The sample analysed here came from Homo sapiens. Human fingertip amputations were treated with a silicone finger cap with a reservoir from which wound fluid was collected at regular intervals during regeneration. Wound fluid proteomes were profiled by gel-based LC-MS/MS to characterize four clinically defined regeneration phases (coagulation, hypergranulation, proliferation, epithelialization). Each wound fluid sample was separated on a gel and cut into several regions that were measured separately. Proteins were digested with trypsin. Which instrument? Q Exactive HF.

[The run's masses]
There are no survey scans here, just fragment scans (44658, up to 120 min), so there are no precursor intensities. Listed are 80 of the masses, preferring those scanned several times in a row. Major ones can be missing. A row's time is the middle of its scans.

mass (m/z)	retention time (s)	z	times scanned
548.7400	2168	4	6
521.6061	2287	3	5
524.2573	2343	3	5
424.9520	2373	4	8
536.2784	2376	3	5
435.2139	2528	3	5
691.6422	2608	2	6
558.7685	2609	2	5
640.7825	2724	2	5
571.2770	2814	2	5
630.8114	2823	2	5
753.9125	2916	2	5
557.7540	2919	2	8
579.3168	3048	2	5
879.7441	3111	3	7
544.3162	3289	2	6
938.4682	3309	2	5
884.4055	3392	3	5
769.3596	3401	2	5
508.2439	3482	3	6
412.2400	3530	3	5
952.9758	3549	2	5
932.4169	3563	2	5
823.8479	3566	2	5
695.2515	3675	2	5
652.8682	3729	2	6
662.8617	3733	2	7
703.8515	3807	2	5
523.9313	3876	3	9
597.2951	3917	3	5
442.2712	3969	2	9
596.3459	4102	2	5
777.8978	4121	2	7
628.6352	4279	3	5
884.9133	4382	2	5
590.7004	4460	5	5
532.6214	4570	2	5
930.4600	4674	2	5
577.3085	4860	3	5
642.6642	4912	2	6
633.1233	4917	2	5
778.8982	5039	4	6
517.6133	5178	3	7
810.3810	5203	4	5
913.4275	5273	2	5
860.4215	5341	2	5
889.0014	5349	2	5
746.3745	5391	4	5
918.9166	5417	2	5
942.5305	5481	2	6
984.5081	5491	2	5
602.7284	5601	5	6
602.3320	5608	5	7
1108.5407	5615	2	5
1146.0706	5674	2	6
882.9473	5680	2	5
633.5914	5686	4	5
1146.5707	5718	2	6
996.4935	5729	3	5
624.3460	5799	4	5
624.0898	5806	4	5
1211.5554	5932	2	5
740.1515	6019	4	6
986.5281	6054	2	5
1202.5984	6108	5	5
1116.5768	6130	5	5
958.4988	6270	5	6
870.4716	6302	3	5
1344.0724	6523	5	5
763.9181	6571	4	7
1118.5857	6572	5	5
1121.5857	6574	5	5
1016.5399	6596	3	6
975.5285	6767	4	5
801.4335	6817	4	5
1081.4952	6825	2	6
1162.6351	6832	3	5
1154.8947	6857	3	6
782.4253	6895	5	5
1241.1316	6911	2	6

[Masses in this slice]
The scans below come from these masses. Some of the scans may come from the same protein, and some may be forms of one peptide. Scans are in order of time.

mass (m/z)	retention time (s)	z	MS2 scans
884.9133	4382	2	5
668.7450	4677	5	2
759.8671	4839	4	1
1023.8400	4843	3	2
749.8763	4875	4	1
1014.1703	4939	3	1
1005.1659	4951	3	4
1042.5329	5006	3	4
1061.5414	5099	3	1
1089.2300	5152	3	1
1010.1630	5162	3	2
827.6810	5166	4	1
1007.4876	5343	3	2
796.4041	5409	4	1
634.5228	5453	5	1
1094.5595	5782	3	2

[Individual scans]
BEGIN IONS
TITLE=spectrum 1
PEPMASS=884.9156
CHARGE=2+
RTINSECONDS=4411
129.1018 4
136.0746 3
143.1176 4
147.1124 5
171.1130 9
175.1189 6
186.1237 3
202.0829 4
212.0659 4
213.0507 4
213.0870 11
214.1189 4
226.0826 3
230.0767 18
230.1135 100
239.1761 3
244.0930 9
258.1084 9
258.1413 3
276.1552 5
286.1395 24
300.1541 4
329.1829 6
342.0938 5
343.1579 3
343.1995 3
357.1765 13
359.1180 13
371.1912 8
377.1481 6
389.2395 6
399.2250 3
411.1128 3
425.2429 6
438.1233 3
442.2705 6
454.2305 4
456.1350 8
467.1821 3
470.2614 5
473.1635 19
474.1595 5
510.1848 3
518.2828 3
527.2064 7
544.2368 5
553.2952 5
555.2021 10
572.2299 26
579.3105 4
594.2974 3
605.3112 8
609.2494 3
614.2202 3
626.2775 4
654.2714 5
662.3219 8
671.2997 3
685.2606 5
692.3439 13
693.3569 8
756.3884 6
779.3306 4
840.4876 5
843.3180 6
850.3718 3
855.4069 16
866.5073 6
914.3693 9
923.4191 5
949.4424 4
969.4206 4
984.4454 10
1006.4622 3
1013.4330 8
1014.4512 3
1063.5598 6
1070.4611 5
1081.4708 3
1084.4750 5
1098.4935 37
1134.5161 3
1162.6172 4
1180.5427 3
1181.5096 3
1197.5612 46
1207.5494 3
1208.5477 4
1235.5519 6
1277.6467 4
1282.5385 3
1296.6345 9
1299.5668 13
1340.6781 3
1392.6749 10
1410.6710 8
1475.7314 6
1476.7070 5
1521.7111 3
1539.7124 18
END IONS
Likeliest peptide: VADALTNAVAHVDDM(+15.99)PN, probability 99%
From: Hemoglobin subunit alpha (HBA1, P69905) (or a close relative)
Assignments: [(143.1176, "a2"), (171.1130, "b2"), (213.0870, "y2-NH3"), (230.1135, "y2"), (258.1084, "ADA internal"), (258.1413, "a3"), (286.1395, "b3"), (300.1541, "DAL internal"), (329.1829, "a4"), (357.1765, "b4"), (371.1912, "ADAL internal"), (377.1481, "y3"), (470.2614, "b5"), (474.1595, "y4-H2O"), (553.2952, "b6-H2O"), (756.3884, "b8"), (779.3306, "y7-CH4SO"), (850.3718, "y8-CH4SO"), (914.3693, "y8"), (949.4424, "y9-CH4SO"), (1013.4330, "y9"), (1063.5598, "b11"), (1084.4750, "y10"), (1134.5161, "y11-CH4SO"), (1162.6172, "b12"), (1277.6467, "b13"), (1282.5385, "y12-NH3"), (1299.5668, "y12"), (1392.6749, "b14"), (1521.7111, "b15-H2O"), (1539.7124, "b15")]

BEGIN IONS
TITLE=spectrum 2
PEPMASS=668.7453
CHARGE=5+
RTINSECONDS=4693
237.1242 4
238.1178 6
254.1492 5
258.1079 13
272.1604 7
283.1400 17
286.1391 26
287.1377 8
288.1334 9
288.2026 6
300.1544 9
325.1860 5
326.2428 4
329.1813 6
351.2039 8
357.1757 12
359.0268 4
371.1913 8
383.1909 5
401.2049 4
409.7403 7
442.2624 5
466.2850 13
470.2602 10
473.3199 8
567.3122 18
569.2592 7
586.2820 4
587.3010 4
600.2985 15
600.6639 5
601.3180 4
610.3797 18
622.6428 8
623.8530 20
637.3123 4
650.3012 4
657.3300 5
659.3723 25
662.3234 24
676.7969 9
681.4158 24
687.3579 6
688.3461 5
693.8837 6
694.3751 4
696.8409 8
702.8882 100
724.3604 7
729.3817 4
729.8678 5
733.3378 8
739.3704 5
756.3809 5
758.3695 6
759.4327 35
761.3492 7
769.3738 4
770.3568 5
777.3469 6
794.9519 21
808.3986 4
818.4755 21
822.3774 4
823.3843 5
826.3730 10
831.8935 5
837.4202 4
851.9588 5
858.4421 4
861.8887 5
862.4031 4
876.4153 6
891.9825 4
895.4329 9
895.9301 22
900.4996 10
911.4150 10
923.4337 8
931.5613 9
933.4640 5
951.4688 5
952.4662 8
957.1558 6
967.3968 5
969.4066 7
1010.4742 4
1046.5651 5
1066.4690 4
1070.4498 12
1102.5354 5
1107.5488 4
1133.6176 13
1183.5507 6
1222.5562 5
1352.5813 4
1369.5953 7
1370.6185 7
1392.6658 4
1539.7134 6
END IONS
Likeliest peptide: VADALTNAVAHVDDM(+15.99)PNALSALSDLHAHK(+58.01)LR, probability 30%; alternatively anything else, probability 70%
From: Hemoglobin subunit alpha (HBA1, P69905) (or a close relative), if the peptide is right
Assignments: [(286.1391, "b3"), (288.2026, "y2"), (329.1813, "a4"), (357.1757, "b4"), (442.2624, "a5"), (470.2602, "b5"), (688.3461, "y18^3"), (694.3751, "y12-H2O^2"), (696.8409, "b14^2"), (756.3809, "b8"), (761.3492, "b15-H2O^2"), (770.3568, "b15^2"), (891.9825, "y16-H2O^2"), (911.4150, "b18^2"), (1392.6658, "b14"), (1539.7134, "b15")]

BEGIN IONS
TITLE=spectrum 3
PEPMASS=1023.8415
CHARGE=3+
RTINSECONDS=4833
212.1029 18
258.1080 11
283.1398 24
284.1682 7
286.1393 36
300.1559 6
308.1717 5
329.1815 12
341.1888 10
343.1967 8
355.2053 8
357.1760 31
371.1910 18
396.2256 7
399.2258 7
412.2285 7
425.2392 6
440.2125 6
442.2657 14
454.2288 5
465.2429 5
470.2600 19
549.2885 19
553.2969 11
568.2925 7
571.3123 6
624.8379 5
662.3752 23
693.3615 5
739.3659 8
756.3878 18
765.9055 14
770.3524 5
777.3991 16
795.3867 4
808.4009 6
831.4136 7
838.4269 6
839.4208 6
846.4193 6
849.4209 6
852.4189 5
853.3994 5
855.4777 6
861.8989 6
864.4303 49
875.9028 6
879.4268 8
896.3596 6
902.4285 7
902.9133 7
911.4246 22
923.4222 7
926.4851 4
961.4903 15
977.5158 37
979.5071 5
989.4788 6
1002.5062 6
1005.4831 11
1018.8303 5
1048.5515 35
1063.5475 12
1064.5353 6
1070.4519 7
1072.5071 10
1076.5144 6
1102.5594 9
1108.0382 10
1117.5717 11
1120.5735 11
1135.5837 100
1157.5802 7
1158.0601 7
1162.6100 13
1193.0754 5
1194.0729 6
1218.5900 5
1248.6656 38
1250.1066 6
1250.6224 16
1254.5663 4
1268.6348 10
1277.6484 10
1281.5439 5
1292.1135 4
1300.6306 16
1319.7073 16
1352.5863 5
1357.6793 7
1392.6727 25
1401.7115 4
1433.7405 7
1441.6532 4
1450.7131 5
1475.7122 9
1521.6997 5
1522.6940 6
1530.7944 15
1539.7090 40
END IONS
Likeliest peptide: VADALTNAVAHVDDM(+15.99)PNALSALSDLHAH(+57.02)K, probability 45%; alternatively VADALTNAVAHVDDM(+15.99)PNALSALSDLH(+57.02)AHK, probability 25%; alternatively anything else, probability 30%
Too few site-determining ions to place the modification firmly.
From: Hemoglobin subunit alpha (HBA1, P69905) (or a close relative), if the peptide is right
Assignments, taking the likeliest candidate: [(212.1029, "PN internal"), (258.1080, "ADA internal"), (283.1398, "PNA internal"), (286.1393, "b3"), (300.1559, "DAL internal"), (308.1717, "VAH internal"), (329.1815, "a4"), (341.1888, "y2"), (343.1967, "ALSA internal"), (357.1760, "b4"), (371.1910, "ADAL internal"), (396.2256, "PNAL internal"), (412.2285, "y3"), (442.2657, "a5"), (470.2600, "b5"), (549.2885, "y4"), (553.2969, "b6-H2O"), (568.2925, "y10^2"), (571.3123, "b6"), (624.8379, "y11^2"), (662.3752, "y5"), (739.3659, "b8-NH3"), (756.3878, "b8"), (765.9055, "y14^2"), (770.3524, "b15^2"), (777.3991, "y6"), (838.4269, "b9-NH3"), (839.4208, "y15^2"), (846.4193, "y7-H2O"), (864.4303, "y7"), (875.9028, "b17^2"), (902.4285, "b18-H2O^2"), (902.9133, "b18-NH3^2"), (911.4246, "b18^2"), (926.4851, "b10"), (977.5158, "y8"), (1002.5062, "prec-CH4SO^3"), (1048.5515, "y9"), (1063.5475, "b11"), (1072.5071, "y19^2"), (1108.0382, "y20^2"), (1117.5717, "y10-H2O"), (1135.5837, "y10"), (1157.5802, "y21^2"), (1162.6100, "b12"), (1193.0754, "y22^2"), (1248.6656, "y11"), (1250.1066, "y23^2"), (1268.6348, "y24-CH4SO^2"), (1277.6484, "b13"), (1292.1135, "y24-NH3^2"), (1300.6306, "y24^2"), (1319.7073, "y12"), (1392.6727, "b14"), (1433.7405, "y13"), (1475.7122, "b15-CH4SO"), (1521.6997, "b15-H2O"), (1522.6940, "b15-NH3"), (1530.7944, "y14"), (1539.7090, "b15")]

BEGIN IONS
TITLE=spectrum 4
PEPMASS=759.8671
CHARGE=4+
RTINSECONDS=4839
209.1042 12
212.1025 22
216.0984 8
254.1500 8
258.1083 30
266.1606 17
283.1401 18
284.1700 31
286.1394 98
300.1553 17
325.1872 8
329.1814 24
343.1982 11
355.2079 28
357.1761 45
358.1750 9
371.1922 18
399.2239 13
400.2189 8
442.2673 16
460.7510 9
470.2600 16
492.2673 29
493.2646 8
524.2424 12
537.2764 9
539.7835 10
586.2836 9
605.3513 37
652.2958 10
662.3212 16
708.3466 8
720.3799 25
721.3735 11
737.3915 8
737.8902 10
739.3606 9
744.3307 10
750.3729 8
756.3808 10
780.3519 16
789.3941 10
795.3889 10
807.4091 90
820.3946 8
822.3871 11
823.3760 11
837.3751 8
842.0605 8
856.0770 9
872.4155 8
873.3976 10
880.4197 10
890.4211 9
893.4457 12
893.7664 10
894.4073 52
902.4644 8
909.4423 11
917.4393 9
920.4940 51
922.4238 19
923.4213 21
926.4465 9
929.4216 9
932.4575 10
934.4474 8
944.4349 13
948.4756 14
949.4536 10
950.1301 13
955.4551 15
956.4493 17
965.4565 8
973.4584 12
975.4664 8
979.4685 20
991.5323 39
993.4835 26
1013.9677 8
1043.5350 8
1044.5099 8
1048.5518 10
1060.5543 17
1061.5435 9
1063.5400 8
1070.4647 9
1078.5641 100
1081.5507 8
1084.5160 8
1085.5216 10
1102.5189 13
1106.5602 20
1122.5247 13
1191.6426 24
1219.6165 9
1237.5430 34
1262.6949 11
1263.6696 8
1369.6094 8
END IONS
Relative to scan 1, the neutral mass is about 1267.62 Da heavier. The peaks in common include that scan's b3, b4, b5 and b8.
Likeliest peptide: VADALTNAVAHVDDM(+15.99)PNALSALSDLHAHK with an aluminium ion in place of three protons (+23.958 Da); the site is not settled, probability 65%; alternatively VADALTNAVAH(+15.99)VDDMPNALSALSDLHAHK plus an aluminium ion in place of three protons (+23.958 Da), site not determined, probability 20%
Too few site-determining ions to place the modification firmly.
From: Hemoglobin subunit alpha (HBA1, P69905) (or a close relative)
Assignments, taking the likeliest candidate: [(209.1042, "AH internal"), (212.1025, "PN internal"), (216.0984, "TN internal"), (258.1083, "ADA internal"), (266.1606, "y2-H2O"), (283.1401, "PNA internal"), (284.1700, "y2"), (286.1394, "b3"), (300.1553, "DAL internal"), (329.1814, "a4"), (343.1982, "ALSA internal"), (355.2079, "y3"), (357.1761, "b4"), (371.1922, "ADAL internal"), (400.2189, "ALTN internal"), (442.2673, "a5"), (460.7510, "y8^2"), (470.2600, "b5"), (492.2673, "y4"), (539.7835, "y10^2"), (605.3513, "y5"), (720.3799, "y6"), (737.3915, "y14^2"), (737.8902, "y14^2 iso1"), (739.3606, "b8-NH3"), (756.3808, "b8"), (789.3941, "y7-H2O"), (807.4091, "y7"), (920.4940, "y8"), (991.5323, "y9"), (1060.5543, "y10-H2O"), (1061.5435, "y10-NH3"), (1078.5641, "y10"), (1191.6426, "y11"), (1262.6949, "y12")]

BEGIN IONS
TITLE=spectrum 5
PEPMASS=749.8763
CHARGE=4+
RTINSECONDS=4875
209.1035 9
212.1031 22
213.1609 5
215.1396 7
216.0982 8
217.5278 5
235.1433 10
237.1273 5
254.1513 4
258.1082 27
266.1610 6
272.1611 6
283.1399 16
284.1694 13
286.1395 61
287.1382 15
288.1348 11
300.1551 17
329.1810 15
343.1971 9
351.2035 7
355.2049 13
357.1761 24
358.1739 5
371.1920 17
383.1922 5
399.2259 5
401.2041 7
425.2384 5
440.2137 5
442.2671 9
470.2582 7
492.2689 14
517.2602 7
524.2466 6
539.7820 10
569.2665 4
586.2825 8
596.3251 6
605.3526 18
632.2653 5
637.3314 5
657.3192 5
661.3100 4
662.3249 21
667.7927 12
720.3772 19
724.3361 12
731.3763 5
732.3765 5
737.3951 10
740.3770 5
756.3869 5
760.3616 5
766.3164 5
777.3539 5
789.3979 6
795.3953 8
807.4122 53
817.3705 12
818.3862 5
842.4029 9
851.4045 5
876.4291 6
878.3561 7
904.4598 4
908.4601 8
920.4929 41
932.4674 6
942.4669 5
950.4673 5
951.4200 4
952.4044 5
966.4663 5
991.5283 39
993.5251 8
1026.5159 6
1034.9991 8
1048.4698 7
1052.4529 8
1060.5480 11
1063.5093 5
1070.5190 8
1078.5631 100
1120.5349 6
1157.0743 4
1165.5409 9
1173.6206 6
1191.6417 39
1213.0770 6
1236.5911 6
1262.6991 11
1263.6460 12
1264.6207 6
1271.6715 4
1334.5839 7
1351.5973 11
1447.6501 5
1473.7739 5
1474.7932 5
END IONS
Compared with scan 1, this peptide measures about 1227.66 Da heavier. Recurring here: scan 1's b3, b4, b5 and b8.
Likeliest peptide: VADALTNAVAHVDDMPNALSALSDLHAHK, probability 99%
From: Hemoglobin subunit alpha (HBA1, P69905) (or a close relative)
Assignments: [(209.1035, "AH internal"), (212.1031, "PN internal"), (215.1396, "LT internal"), (216.0982, "TN internal"), (254.1513, "ALS-H2O internal"), (258.1082, "ADA internal"), (266.1610, "y2-H2O"), (272.1611, "ALS internal"), (283.1399, "PNA internal"), (284.1694, "y2"), (286.1395, "b3"), (300.1551, "DAL internal"), (329.1810, "a4"), (343.1971, "ALSA internal"), (355.2049, "y3"), (357.1761, "b4"), (371.1920, "ADAL internal"), (401.2041, "DALT internal"), (442.2671, "a5"), (470.2582, "b5"), (492.2689, "y4"), (539.7820, "y10^2"), (596.3251, "y11^2"), (605.3526, "y5"), (720.3772, "y6"), (737.3951, "y14^2"), (756.3869, "b8"), (789.3979, "y7-H2O"), (807.4122, "y7"), (904.4598, "y26^3"), (920.4929, "y8"), (966.4663, "y28^3"), (991.5283, "y9"), (1060.5480, "y10-H2O"), (1078.5631, "y10"), (1173.6206, "y11-H2O"), (1191.6417, "y11"), (1262.6991, "y12"), (1473.7739, "y14")]

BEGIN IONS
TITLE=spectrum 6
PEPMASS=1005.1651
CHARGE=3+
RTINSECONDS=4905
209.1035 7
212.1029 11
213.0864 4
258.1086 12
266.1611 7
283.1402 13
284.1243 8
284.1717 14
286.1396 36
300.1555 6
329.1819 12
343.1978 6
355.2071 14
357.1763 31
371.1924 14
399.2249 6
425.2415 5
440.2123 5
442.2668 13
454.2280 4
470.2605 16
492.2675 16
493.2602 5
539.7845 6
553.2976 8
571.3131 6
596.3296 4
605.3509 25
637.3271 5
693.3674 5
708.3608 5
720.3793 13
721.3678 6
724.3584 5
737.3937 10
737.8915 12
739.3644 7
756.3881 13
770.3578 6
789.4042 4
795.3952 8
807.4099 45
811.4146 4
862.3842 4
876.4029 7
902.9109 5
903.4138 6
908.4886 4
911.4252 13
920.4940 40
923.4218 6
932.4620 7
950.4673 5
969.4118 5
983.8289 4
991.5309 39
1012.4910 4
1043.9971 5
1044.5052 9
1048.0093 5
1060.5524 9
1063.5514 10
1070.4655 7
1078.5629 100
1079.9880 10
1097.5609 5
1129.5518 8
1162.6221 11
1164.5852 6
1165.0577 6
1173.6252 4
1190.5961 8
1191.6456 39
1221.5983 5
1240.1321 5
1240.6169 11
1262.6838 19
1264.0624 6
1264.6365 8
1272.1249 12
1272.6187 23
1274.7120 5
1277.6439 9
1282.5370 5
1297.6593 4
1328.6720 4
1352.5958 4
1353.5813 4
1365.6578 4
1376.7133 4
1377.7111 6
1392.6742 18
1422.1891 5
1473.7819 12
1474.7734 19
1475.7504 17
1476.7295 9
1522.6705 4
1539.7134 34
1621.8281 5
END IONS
Likeliest peptide: VADALTNAVAHVDDM(+15.99)PNALSALSDLHAHK selected as M+1, probability 60%; alternatively VADALTNAVAHVDDM(+15.99)PN(+0.98)ALSALSDLHAHK, probability 30%
Deamidation and a 13C precursor both add about 1 Da.
From: Hemoglobin subunit alpha (HBA1, P69905) (or a close relative)
Assignments, taking the likeliest candidate: [(209.1035, "AH internal"), (212.1029, "PN internal"), (258.1086, "ADA internal"), (266.1611, "y2-H2O"), (283.1402, "PNA internal"), (284.1717, "y2"), (286.1396, "b3"), (300.1555, "DAL internal"), (329.1819, "a4"), (343.1978, "ALSA internal"), (355.2071, "y3"), (357.1763, "b4"), (371.1924, "ADAL internal"), (442.2668, "a5"), (470.2605, "b5"), (492.2675, "y4"), (539.7845, "y10^2"), (553.2976, "b6-H2O"), (571.3131, "b6"), (596.3296, "y11^2"), (605.3509, "y5"), (720.3793, "y6"), (737.3937, "y14^2"), (737.8915, "y14^2 iso1"), (739.3644, "b8-NH3"), (756.3881, "b8"), (770.3578, "b15^2"), (789.4042, "y7-H2O"), (807.4099, "y7"), (902.9109, "b18-NH3^2"), (903.4138, "b18-NH3^2 iso1"), (908.4886, "b10-H2O"), (911.4252, "b18^2"), (920.4940, "y8"), (991.5309, "y9"), (1043.9971, "y19^2"), (1044.5052, "y19^2 iso1"), (1060.5524, "y10-H2O"), (1063.5514, "b11"), (1078.5629, "y10"), (1162.6221, "b12"), (1191.6456, "y11"), (1221.5983, "y23^2"), (1262.6838, "y12"), (1272.1249, "y24^2"), (1272.6187, "y24^2 iso1"), (1277.6439, "b13"), (1328.6720, "y25^2"), (1392.6742, "b14"), (1473.7819, "y14"), (1474.7734, "y14 iso1"), (1522.6705, "b15-NH3"), (1539.7134, "b15")]

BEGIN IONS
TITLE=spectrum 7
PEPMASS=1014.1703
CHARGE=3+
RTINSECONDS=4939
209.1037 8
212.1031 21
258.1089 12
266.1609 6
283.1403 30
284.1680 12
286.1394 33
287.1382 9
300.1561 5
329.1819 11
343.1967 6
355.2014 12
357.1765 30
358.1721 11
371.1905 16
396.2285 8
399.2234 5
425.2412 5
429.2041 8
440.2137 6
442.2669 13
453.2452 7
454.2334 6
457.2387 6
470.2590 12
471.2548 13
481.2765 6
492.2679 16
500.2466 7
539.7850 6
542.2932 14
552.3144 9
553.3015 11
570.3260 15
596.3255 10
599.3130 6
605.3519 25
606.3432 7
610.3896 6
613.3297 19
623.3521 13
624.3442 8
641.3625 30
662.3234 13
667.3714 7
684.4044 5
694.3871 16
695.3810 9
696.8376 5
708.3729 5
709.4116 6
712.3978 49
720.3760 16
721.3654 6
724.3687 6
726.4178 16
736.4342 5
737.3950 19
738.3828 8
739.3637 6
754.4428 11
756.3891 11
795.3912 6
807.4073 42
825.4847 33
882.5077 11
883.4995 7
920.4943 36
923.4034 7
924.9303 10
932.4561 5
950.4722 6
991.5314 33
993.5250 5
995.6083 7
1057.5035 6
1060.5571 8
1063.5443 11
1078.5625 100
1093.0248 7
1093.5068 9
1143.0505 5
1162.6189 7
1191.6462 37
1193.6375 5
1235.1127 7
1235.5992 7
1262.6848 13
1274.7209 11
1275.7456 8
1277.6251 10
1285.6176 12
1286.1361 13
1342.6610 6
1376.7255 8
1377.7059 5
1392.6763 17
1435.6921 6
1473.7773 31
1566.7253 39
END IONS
Likeliest peptide: unknown

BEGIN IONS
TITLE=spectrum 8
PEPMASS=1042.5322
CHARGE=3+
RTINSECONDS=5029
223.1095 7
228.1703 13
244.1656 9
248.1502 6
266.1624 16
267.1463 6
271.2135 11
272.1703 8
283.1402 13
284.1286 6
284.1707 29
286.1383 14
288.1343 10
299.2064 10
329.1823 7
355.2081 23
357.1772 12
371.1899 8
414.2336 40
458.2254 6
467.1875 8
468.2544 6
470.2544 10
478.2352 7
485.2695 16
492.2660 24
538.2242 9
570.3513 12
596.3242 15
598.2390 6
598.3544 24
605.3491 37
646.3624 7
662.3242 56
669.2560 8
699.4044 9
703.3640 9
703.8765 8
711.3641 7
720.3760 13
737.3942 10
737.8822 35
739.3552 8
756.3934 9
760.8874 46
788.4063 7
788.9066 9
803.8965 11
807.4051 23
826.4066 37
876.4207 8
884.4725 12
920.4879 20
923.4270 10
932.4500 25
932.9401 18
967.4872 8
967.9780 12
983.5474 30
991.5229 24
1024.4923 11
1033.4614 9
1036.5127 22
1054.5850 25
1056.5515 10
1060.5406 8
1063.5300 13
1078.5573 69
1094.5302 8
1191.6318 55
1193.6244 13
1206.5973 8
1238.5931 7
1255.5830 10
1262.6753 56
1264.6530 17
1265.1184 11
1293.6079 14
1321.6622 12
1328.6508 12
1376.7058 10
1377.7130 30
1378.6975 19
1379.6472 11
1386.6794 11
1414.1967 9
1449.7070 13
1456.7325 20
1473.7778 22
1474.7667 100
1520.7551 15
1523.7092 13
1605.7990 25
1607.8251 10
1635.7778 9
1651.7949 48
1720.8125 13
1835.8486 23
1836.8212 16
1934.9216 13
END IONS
Against scan 5, the neutral mass is about 129.10 Da heavier. Recurring here: that scan's y4, y5, y6, y7, y8, y9, y10 and y12.
Likeliest peptide: KVADALTNAVAHVDDMPN(+0.98)ALSALSDLHAHK, probability 98%
From: Hemoglobin subunit alpha (HBA1, P69905) (or a close relative)
Assignments: [(228.1703, "b2"), (266.1624, "y2-H2O"), (267.1463, "y2-NH3"), (271.2135, "a3"), (284.1707, "y2"), (286.1383, "VAD internal"), (299.2064, "b3"), (329.1823, "LTN internal"), (355.2081, "y3"), (357.1772, "VADA internal"), (371.1899, "ADAL internal"), (414.2336, "b4"), (467.1875, "HVDD internal"), (485.2695, "b5"), (492.2660, "y4"), (596.3242, "b12^2"), (598.3544, "b6"), (605.3491, "y5"), (699.4044, "b7"), (703.3640, "b14^2"), (720.3760, "y6"), (737.8822, "y14^2"), (760.8874, "b15^2"), (807.4051, "y7"), (826.4066, "b16^2"), (884.4725, "b9"), (920.4879, "y8"), (923.4270, "b18-H2O^2"), (932.4500, "b18^2"), (967.9780, "b19^2"), (983.5474, "b10"), (991.5229, "y9"), (1024.4923, "b20^2"), (1054.5850, "b11"), (1060.5406, "y10-H2O"), (1078.5573, "y10"), (1094.5302, "b22-H2O^2"), (1191.6318, "b12"), (1262.6753, "y12"), (1377.7130, "y13"), (1414.1967, "y27^2"), (1449.7070, "y28^2"), (1456.7325, "y14-H2O"), (1474.7667, "y14"), (1520.7551, "b15"), (1605.7990, "y15"), (1651.7949, "b16"), (1720.8125, "y16"), (1835.8486, "y17"), (1934.9216, "b19")]

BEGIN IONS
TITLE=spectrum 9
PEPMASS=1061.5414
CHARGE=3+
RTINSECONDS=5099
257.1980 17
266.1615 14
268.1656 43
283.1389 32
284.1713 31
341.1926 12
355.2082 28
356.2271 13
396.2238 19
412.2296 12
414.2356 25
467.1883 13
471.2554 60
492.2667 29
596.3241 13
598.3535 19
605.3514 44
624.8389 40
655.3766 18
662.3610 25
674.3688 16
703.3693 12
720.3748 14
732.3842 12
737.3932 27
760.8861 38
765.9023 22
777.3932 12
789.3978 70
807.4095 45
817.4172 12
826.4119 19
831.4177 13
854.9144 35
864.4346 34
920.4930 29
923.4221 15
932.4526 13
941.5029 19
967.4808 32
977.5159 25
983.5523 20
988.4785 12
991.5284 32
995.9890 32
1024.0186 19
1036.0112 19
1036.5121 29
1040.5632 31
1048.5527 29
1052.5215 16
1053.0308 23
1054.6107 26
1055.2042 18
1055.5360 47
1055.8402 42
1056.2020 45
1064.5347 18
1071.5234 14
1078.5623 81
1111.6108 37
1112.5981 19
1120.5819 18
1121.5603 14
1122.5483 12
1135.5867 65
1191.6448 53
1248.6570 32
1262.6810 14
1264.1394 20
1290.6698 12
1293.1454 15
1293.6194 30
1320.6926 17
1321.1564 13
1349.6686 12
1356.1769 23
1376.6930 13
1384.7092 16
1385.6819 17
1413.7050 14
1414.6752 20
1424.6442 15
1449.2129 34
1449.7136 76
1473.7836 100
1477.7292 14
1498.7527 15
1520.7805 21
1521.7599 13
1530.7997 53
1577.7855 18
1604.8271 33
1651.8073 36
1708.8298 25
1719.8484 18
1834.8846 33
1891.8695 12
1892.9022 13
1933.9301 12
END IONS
Likeliest peptide: none found

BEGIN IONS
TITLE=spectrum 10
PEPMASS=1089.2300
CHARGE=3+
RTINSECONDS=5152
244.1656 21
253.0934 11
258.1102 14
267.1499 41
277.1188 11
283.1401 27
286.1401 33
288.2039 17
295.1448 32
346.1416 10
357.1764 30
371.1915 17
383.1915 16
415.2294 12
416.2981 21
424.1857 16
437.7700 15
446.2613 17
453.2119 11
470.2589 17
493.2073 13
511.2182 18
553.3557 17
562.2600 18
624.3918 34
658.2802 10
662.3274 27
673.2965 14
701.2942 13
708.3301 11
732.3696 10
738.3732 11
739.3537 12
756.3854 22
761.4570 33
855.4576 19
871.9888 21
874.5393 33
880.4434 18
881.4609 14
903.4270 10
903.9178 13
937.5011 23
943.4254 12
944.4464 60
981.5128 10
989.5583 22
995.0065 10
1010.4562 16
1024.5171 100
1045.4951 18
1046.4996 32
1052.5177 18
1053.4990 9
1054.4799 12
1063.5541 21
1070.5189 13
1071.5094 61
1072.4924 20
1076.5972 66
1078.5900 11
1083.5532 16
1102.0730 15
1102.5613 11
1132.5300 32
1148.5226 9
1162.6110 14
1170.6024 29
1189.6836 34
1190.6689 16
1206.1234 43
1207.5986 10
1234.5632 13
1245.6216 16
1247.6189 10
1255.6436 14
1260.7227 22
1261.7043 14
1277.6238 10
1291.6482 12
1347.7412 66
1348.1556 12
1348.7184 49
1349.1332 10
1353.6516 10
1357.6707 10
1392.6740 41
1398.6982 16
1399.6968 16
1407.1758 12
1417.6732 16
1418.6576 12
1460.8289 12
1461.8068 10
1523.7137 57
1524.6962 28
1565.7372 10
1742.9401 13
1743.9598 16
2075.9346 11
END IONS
Compared with scan 5, this peptide measures about 269.19 Da heavier. Recurring here: scan 5's b3, b4, b5 and b8. Moved by the same mass: scan 5's y2 to 553.3557 (y4 here), y3 to 624.3918 (y5 here), y4 to 761.4570 (y6 here), y5 to 874.5393 (y7 here), y6 to 989.5583 (y8 here).
Likeliest peptide: VADALTNAVAHVDDMPNALSALSDLHAHKLR, probability 99%
From: Hemoglobin subunit alpha (HBA1, P69905) (or a close relative)
Assignments: [(258.1102, "ADA internal"), (283.1401, "PNA internal"), (286.1401, "b3"), (288.2039, "y2"), (357.1764, "b4"), (371.1915, "ADAL internal"), (416.2981, "y3"), (437.7700, "y7^2"), (453.2119, "SDLH internal"), (470.2589, "b5"), (553.3557, "y4"), (624.3918, "y5"), (738.3732, "b8-H2O"), (739.3537, "b8-NH3"), (756.3854, "b8"), (761.4570, "y6"), (855.4576, "b9"), (871.9888, "y16^2"), (874.5393, "y7"), (903.4270, "b18^2"), (937.5011, "y17^2"), (989.5583, "y8"), (995.0065, "y18^2"), (1052.5177, "y19^2"), (1063.5541, "b11"), (1076.5972, "y9"), (1083.5532, "prec-NH3^3"), (1102.0730, "y20^2"), (1162.6110, "b12"), (1170.6024, "y21^2"), (1189.6836, "y10"), (1206.1234, "y22^2"), (1255.6436, "y23^2"), (1260.7227, "y11"), (1277.6238, "b13"), (1347.7412, "y12"), (1348.1556, "b27-H2O^2"), (1392.6740, "b14"), (1398.6982, "y26^2"), (1460.8289, "y13"), (1523.7137, "b15"), (1742.9401, "y16")]

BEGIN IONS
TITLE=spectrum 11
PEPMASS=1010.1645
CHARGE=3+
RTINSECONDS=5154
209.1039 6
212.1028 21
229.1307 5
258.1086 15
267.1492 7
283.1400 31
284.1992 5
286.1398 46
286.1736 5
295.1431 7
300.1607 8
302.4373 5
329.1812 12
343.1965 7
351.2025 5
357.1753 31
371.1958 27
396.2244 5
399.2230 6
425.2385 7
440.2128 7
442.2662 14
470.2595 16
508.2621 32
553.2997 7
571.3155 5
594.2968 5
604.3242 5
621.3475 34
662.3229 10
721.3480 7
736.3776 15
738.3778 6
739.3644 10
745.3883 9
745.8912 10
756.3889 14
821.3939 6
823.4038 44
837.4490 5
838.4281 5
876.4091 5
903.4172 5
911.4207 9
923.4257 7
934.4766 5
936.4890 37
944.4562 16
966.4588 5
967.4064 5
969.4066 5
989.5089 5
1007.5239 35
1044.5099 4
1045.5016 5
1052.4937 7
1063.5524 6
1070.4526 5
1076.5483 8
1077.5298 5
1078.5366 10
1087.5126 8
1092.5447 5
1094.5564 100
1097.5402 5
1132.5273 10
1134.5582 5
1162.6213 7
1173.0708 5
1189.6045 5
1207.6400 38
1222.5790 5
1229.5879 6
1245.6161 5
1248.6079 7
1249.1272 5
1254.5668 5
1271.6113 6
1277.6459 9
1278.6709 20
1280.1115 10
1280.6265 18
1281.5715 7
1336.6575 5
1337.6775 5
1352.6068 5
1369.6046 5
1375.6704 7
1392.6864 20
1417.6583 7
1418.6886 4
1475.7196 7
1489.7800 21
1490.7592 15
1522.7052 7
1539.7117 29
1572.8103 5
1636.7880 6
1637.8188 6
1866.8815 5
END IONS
Relative to scan 5, this peptide measures about 32.00 Da heavier. Recurring here: scan 5's b3, b4, b5 and b8.
Likeliest peptide: VADALTNAVAHVDDM(+15.99)PNALSALSDLHAH(+15.99)K, probability 75%; alternatively anything else, probability 25%
From: Hemoglobin subunit alpha (HBA1, P69905) (or a close relative), if the peptide is right
Assignments: [(209.1039, "AH internal"), (212.1028, "PN internal"), (258.1086, "ADA internal"), (283.1400, "y2-NH3"), (286.1398, "b3"), (286.1736, "ALT internal"), (300.1607, "y2"), (329.1812, "a4"), (343.1965, "ALSA internal"), (357.1753, "b4"), (396.2244, "PNAL internal"), (442.2662, "a5"), (470.2595, "b5"), (508.2621, "y4"), (553.2997, "b6-H2O"), (571.3155, "b6"), (604.3242, "y11^2"), (621.3475, "y5"), (736.3776, "y6"), (738.3778, "b8-H2O"), (739.3644, "b8-NH3"), (745.3883, "y14^2"), (745.8912, "y14^2 iso1"), (756.3889, "b8"), (823.4038, "y7"), (837.4490, "b9-H2O"), (838.4281, "b9-NH3"), (876.4091, "y16^2"), (911.4207, "b18^2"), (936.4890, "y8"), (989.5089, "y9-H2O"), (1007.5239, "y9"), (1063.5524, "b11"), (1076.5483, "y10-H2O"), (1077.5298, "y10-NH3"), (1087.5126, "y20^2"), (1094.5564, "y10"), (1162.6213, "b12"), (1207.6400, "y11"), (1229.5879, "y23^2"), (1271.6113, "y24-NH3^2"), (1277.6459, "b13"), (1278.6709, "y12"), (1280.1115, "y24^2"), (1336.6575, "y25^2"), (1392.6864, "b14"), (1475.7196, "b15-CH4SO"), (1489.7800, "y14"), (1539.7117, "b15"), (1572.8103, "y15-CH4SO"), (1866.8815, "y17")]

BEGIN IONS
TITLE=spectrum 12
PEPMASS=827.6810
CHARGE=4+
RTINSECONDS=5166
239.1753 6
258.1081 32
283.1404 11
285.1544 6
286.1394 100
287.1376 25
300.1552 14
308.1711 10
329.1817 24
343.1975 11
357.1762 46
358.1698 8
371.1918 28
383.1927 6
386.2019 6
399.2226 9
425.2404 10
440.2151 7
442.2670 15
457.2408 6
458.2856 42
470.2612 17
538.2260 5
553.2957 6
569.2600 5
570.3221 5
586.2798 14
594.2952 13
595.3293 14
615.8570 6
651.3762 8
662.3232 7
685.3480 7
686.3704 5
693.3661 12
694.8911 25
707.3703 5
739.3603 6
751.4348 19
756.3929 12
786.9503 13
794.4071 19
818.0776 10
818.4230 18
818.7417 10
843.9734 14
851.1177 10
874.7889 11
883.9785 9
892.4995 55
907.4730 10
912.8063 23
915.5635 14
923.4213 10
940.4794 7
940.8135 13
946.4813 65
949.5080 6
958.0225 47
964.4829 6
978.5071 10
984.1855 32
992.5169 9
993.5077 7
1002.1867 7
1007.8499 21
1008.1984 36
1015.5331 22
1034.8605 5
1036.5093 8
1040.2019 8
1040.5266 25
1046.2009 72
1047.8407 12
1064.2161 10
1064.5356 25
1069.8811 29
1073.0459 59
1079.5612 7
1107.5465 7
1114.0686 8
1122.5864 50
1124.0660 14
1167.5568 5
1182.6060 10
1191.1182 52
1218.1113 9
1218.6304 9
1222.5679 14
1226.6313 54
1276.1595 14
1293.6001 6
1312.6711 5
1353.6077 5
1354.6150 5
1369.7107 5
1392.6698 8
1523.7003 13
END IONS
Likeliest peptide: VADALTNAVAHVDDMPNALSALSDLHAHK(+42.01)LR, probability 30%; alternatively anything else, probability 70%
From: Hemoglobin subunit alpha (HBA1, P69905) (or a close relative), if the peptide is right
Assignments: [(258.1081, "ADA internal"), (283.1404, "PNA internal"), (285.1544, "NAV internal"), (286.1394, "b3"), (300.1552, "DAL internal"), (308.1711, "VAH internal"), (329.1817, "a4"), (343.1975, "ALSA internal"), (357.1762, "b4"), (371.1918, "ADAL internal"), (386.2019, "TNAV internal"), (442.2670, "a5"), (470.2612, "b5"), (553.2957, "b6-H2O"), (685.3480, "b7"), (686.3704, "y12-H2O^2"), (739.3603, "b8-NH3"), (756.3929, "b8"), (818.4230, "y22^3"), (883.9785, "y16-H2O^2"), (949.5080, "y17-H2O^2"), (1008.1984, "y28^3"), (1064.5356, "y19-H2O^2"), (1114.0686, "y20-H2O^2"), (1182.6060, "y21-H2O^2"), (1218.1113, "y22-H2O^2"), (1218.6304, "y22-NH3^2"), (1392.6698, "b14"), (1523.7003, "b15")]

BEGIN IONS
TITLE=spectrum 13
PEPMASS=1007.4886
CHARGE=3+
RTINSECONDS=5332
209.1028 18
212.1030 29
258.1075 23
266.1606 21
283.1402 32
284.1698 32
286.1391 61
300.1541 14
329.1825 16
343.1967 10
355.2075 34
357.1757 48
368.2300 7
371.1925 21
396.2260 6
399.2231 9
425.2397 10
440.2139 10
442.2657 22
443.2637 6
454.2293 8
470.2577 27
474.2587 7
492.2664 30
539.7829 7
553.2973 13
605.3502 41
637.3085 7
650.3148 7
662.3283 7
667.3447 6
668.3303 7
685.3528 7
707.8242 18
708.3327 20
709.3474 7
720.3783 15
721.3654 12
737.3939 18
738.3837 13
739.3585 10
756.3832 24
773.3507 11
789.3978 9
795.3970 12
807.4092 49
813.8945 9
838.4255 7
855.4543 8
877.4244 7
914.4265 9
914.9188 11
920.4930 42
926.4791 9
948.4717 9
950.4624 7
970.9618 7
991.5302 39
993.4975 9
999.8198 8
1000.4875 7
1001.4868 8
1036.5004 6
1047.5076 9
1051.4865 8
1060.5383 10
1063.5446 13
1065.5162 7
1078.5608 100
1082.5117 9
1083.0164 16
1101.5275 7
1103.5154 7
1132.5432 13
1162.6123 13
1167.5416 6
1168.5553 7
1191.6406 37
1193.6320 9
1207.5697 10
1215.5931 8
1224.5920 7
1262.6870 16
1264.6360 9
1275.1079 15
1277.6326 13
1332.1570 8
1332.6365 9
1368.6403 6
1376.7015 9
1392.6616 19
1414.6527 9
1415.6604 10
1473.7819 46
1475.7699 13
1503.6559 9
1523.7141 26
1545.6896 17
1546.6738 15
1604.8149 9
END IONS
Relative to scan 5, the neutral mass is about 23.97 Da heavier. Shared peaks include scan 5's y8, y9, y10, y10^2, y11, y12, y14 and y14^2.
Likeliest peptide: VADALTNAVAHVDDMPNALSALSDLHAHK, carrying an aluminium ion in place of three protons (+23.958 Da) at an undetermined site, probability 90%
From: Hemoglobin subunit alpha (HBA1, P69905) (or a close relative)
Assignments: [(209.1028, "AH internal"), (212.1030, "PN internal"), (258.1075, "ADA internal"), (266.1606, "y2-H2O"), (283.1402, "PNA internal"), (284.1698, "y2"), (286.1391, "b3"), (300.1541, "DAL internal"), (329.1825, "a4"), (343.1967, "ALSA internal"), (355.2075, "y3"), (357.1757, "b4"), (371.1925, "ADAL internal"), (396.2260, "PNAL internal"), (442.2657, "a5"), (470.2577, "b5"), (474.2587, "y4-H2O"), (492.2664, "y4"), (539.7829, "y10^2"), (553.2973, "b6-H2O"), (605.3502, "y5"), (667.3447, "b7-H2O"), (668.3303, "b7-NH3"), (685.3528, "b7"), (720.3783, "y6"), (737.3939, "y14^2"), (738.3837, "b8-H2O"), (739.3585, "b8-NH3"), (756.3832, "b8"), (789.3978, "y7-H2O"), (807.4092, "y7"), (838.4255, "b9-NH3"), (855.4543, "b9"), (920.4930, "y8"), (926.4791, "b10"), (991.5302, "y9"), (1001.4868, "prec-H2O^3"), (1060.5383, "y10-H2O"), (1063.5446, "b11"), (1078.5608, "y10"), (1162.6123, "b12"), (1168.5553, "y22^2"), (1191.6406, "y11"), (1262.6870, "y12"), (1332.6365, "y25^2"), (1376.7015, "y13"), (1473.7819, "y14"), (1604.8149, "y15")]

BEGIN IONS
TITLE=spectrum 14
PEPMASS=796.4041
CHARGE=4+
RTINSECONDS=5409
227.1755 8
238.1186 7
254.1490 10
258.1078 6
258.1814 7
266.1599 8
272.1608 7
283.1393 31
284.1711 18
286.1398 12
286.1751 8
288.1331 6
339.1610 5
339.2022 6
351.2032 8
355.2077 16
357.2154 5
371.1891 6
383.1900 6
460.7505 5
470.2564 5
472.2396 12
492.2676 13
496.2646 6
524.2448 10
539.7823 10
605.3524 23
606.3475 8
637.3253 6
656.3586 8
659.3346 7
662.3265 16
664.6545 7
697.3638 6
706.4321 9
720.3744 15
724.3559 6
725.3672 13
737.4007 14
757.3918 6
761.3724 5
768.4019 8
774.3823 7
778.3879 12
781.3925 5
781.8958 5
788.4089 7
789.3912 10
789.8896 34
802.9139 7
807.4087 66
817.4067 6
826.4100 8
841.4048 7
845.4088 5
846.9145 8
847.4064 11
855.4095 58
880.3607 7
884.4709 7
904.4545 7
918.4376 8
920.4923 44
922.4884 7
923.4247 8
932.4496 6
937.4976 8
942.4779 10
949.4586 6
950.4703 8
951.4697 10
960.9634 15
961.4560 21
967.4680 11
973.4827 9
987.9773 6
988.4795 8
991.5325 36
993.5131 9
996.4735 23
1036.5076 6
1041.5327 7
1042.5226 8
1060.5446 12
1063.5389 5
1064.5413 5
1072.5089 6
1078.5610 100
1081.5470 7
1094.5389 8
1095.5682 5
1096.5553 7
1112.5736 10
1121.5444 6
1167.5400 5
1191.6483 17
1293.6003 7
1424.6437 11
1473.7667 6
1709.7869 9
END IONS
Relative to scan 8, this peptide measures about 57.01 Da heavier. Recurring here: scan 8's y3, y4, y5, y6, y7, y8, y9 and y10. Shifted by that mass, divided by the ion's charge: scan 8's b18^2 to 960.9634, b19^2 to 996.4735.
Likeliest peptide: K(+58.01)VADALTNAVAHVDDMPNALSALSDLHAHK, probability 70%; alternatively anything else, probability 30%
From: Hemoglobin subunit alpha (HBA1, P69905) (or a close relative), if the peptide is right
Assignments: [(254.1490, "ALS-H2O internal"), (258.1078, "ADA internal"), (258.1814, "a2"), (266.1599, "y2-H2O"), (272.1608, "ALS internal"), (283.1393, "PNA internal"), (284.1711, "y2"), (286.1398, "VAD internal"), (286.1751, "b2"), (339.2022, "b3-H2O"), (355.2077, "y3"), (357.2154, "b3"), (371.1891, "ADAL internal"), (460.7505, "y8^2"), (472.2396, "b4"), (492.2676, "y4"), (496.2646, "y9^2"), (539.7823, "y10^2"), (605.3524, "y5"), (656.3586, "b6"), (664.6545, "b19^3"), (720.3744, "y6"), (737.4007, "y14^2"), (789.3912, "y7-H2O"), (789.8896, "b15^2"), (802.9139, "y15^2"), (807.4087, "y7"), (855.4095, "b16^2"), (904.4545, "y26^3"), (920.4923, "y8"), (942.4779, "b9"), (960.9634, "b18^2"), (967.4680, "y18^2"), (987.9773, "b19-NH3^2"), (988.4795, "b19-NH3^2 iso1"), (991.5325, "y9"), (996.4735, "b19^2"), (1060.5446, "y10-H2O"), (1078.5610, "y10"), (1095.5682, "b11-NH3"), (1112.5736, "b11"), (1191.6483, "y11"), (1473.7667, "y14"), (1709.7869, "b16")]

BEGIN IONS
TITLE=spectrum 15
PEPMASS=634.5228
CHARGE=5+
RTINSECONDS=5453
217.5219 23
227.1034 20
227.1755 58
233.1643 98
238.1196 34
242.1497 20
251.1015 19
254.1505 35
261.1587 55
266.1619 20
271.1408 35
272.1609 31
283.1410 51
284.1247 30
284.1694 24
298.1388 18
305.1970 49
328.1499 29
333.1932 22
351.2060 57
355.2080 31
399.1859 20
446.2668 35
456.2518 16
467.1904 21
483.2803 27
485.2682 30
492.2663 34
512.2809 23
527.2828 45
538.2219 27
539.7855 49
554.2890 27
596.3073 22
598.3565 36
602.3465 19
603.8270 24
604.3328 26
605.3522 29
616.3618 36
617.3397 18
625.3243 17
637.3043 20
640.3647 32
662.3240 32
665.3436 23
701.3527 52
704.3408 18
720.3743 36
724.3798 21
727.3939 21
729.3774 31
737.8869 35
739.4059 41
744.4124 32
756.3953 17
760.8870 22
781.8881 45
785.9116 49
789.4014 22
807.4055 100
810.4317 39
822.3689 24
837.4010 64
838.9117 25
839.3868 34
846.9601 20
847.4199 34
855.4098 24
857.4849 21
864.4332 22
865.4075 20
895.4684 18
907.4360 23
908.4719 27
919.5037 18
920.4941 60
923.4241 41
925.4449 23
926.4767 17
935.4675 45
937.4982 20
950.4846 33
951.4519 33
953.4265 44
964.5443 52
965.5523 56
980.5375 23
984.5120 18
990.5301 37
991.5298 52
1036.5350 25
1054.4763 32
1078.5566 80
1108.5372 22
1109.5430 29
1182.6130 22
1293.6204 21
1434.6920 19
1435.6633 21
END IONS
Likeliest peptide: KVADALT(+27.99)NAVAHVDDM(+15.99)PNALSALSDLHAHK, probability 30%; alternatively anything else, probability 70%
From: Hemoglobin subunit alpha (HBA1, P69905) (or a close relative), if the peptide is right
Assignments: [(238.1196, "y4-NH3^2"), (242.1497, "AVA internal"), (254.1505, "ALS-H2O internal"), (266.1619, "y2-H2O"), (272.1609, "ALS internal"), (283.1410, "PNA internal"), (284.1694, "y2"), (355.2080, "y3"), (485.2682, "b5"), (492.2663, "y4"), (539.7855, "y10^2"), (554.2890, "PNALSA internal"), (598.3565, "b6"), (605.3522, "y5"), (720.3743, "y6"), (727.3939, "b7"), (789.4014, "y7-H2O"), (807.4055, "y7"), (839.3868, "b16-H2O^2"), (855.4098, "b25^3"), (920.4941, "y8"), (991.5298, "y9"), (1078.5566, "y10"), (1434.6920, "b28-NH3^2"), (1435.6633, "y27^2")]

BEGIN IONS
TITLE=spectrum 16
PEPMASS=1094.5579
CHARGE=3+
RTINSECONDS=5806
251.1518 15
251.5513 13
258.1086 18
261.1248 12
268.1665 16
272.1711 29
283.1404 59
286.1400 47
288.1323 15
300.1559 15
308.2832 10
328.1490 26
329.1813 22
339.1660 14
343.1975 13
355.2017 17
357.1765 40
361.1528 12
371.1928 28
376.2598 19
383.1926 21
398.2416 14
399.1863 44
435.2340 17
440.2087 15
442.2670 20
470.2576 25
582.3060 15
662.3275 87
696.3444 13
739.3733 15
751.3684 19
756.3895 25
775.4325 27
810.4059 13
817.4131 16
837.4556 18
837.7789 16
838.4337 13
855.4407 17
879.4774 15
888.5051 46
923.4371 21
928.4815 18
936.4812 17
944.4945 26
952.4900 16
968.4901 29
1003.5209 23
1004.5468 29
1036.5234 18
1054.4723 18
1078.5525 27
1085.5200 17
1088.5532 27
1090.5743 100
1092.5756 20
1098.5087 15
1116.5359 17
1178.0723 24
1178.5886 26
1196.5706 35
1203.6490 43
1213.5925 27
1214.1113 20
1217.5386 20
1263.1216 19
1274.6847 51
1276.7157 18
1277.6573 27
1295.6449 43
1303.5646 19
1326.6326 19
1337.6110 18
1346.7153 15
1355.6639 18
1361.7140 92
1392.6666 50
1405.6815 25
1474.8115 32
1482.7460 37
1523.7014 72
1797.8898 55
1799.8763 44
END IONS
Likeliest peptide: VADALTNAVAHVDDMPNALSALSDLH(+15.99)AHKLR, probability 15%; alternatively VADALTNAVAHVDDMPNALSALSDLHAH(+15.99)KLR, probability 15%; alternatively anything else, probability 70%
Too few site-determining ions to place the modification firmly.
From: Hemoglobin subunit alpha (HBA1, P69905) (or a close relative), if the peptide is right
Assignments, taking the likeliest candidate: [(258.1086, "ADA internal"), (283.1404, "PNA internal"), (286.1400, "b3"), (300.1559, "DAL internal"), (329.1813, "a4"), (339.1660, "b4-H2O"), (343.1975, "ALSA internal"), (357.1765, "b4"), (371.1928, "ADAL internal"), (442.2670, "a5"), (470.2576, "b5"), (739.3733, "b8-NH3"), (756.3895, "b8"), (837.4556, "b9-H2O"), (838.4337, "b9-NH3"), (855.4407, "b9"), (936.4812, "y17-H2O^2"), (1088.5532, "prec-H2O^3"), (1092.5756, "y9"), (1178.5886, "y21^2"), (1196.5706, "b24^2"), (1214.1113, "y22^2"), (1276.7157, "y11"), (1277.6573, "b13"), (1346.7153, "y12-NH3"), (1392.6666, "b14"), (1523.7014, "b15")]

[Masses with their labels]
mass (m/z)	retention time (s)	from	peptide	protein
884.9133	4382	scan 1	VADALTNAVAHVDDM(+15.99)PN	HBA1 (or a close relative)
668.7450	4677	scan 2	VADALTNAVAHVDDM(+15.99)PNALSALSDLHAHK(+58.01)LR (only a guess)	HBA1 (or a close relative), if the peptide is right
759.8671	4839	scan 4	VADALTNAVAHVDDM(+15.99)PNALSALSDLHAHK + an aluminium ion in place of three protons (+23.958 Da) (site open) (site uncertain)	HBA1 (or a close relative)
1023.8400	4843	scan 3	VADALTNAVAHVDDM(+15.99)PNALSALSDLHAH(+57.02)K (only a guess)	HBA1 (or a close relative), if the peptide is right
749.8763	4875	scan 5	VADALTNAVAHVDDMPNALSALSDLHAHK	HBA1 (or a close relative)
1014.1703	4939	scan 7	not assigned	-
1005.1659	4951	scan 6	VADALTNAVAHVDDM(+15.99)PNALSALSDLHAHK selected as M+1 (uncertain)	HBA1 (or a close relative)
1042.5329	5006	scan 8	KVADALTNAVAHVDDMPN(+0.98)ALSALSDLHAHK	HBA1 (or a close relative)
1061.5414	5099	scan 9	not assigned	-
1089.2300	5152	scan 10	VADALTNAVAHVDDMPNALSALSDLHAHKLR	HBA1 (or a close relative)
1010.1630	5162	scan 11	VADALTNAVAHVDDM(+15.99)PNALSALSDLHAH(+15.99)K (uncertain)	HBA1 (or a close relative), if the peptide is right
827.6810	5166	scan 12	VADALTNAVAHVDDMPNALSALSDLHAHK(+42.01)LR (only a guess)	HBA1 (or a close relative), if the peptide is right
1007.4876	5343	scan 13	VADALTNAVAHVDDMPNALSALSDLHAHK plus an aluminium ion in place of three protons (+23.958 Da), site not determined	HBA1 (or a close relative)
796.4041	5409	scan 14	K(+58.01)VADALTNAVAHVDDMPNALSALSDLHAHK (uncertain)	HBA1 (or a close relative), if the peptide is right
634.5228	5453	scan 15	KVADALT(+27.99)NAVAHVDDM(+15.99)PNALSALSDLHAHK (only a guess)	HBA1 (or a close relative), if the peptide is right
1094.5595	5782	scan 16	VADALTNAVAHVDDMPNALSALSDLH(+15.99)AHKLR (only a guess)	HBA1 (or a close relative), if the peptide is right

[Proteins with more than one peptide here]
- Scans 1, 4, 5, 6, 8, 10 and 13: 4 peptides of Hemoglobin subunit alpha (HBA1, P69905). These scans cover residues 62-93 of its 142 residues. Scans 2, 3, 11, 12, 14, 15 and 16 may belong here too.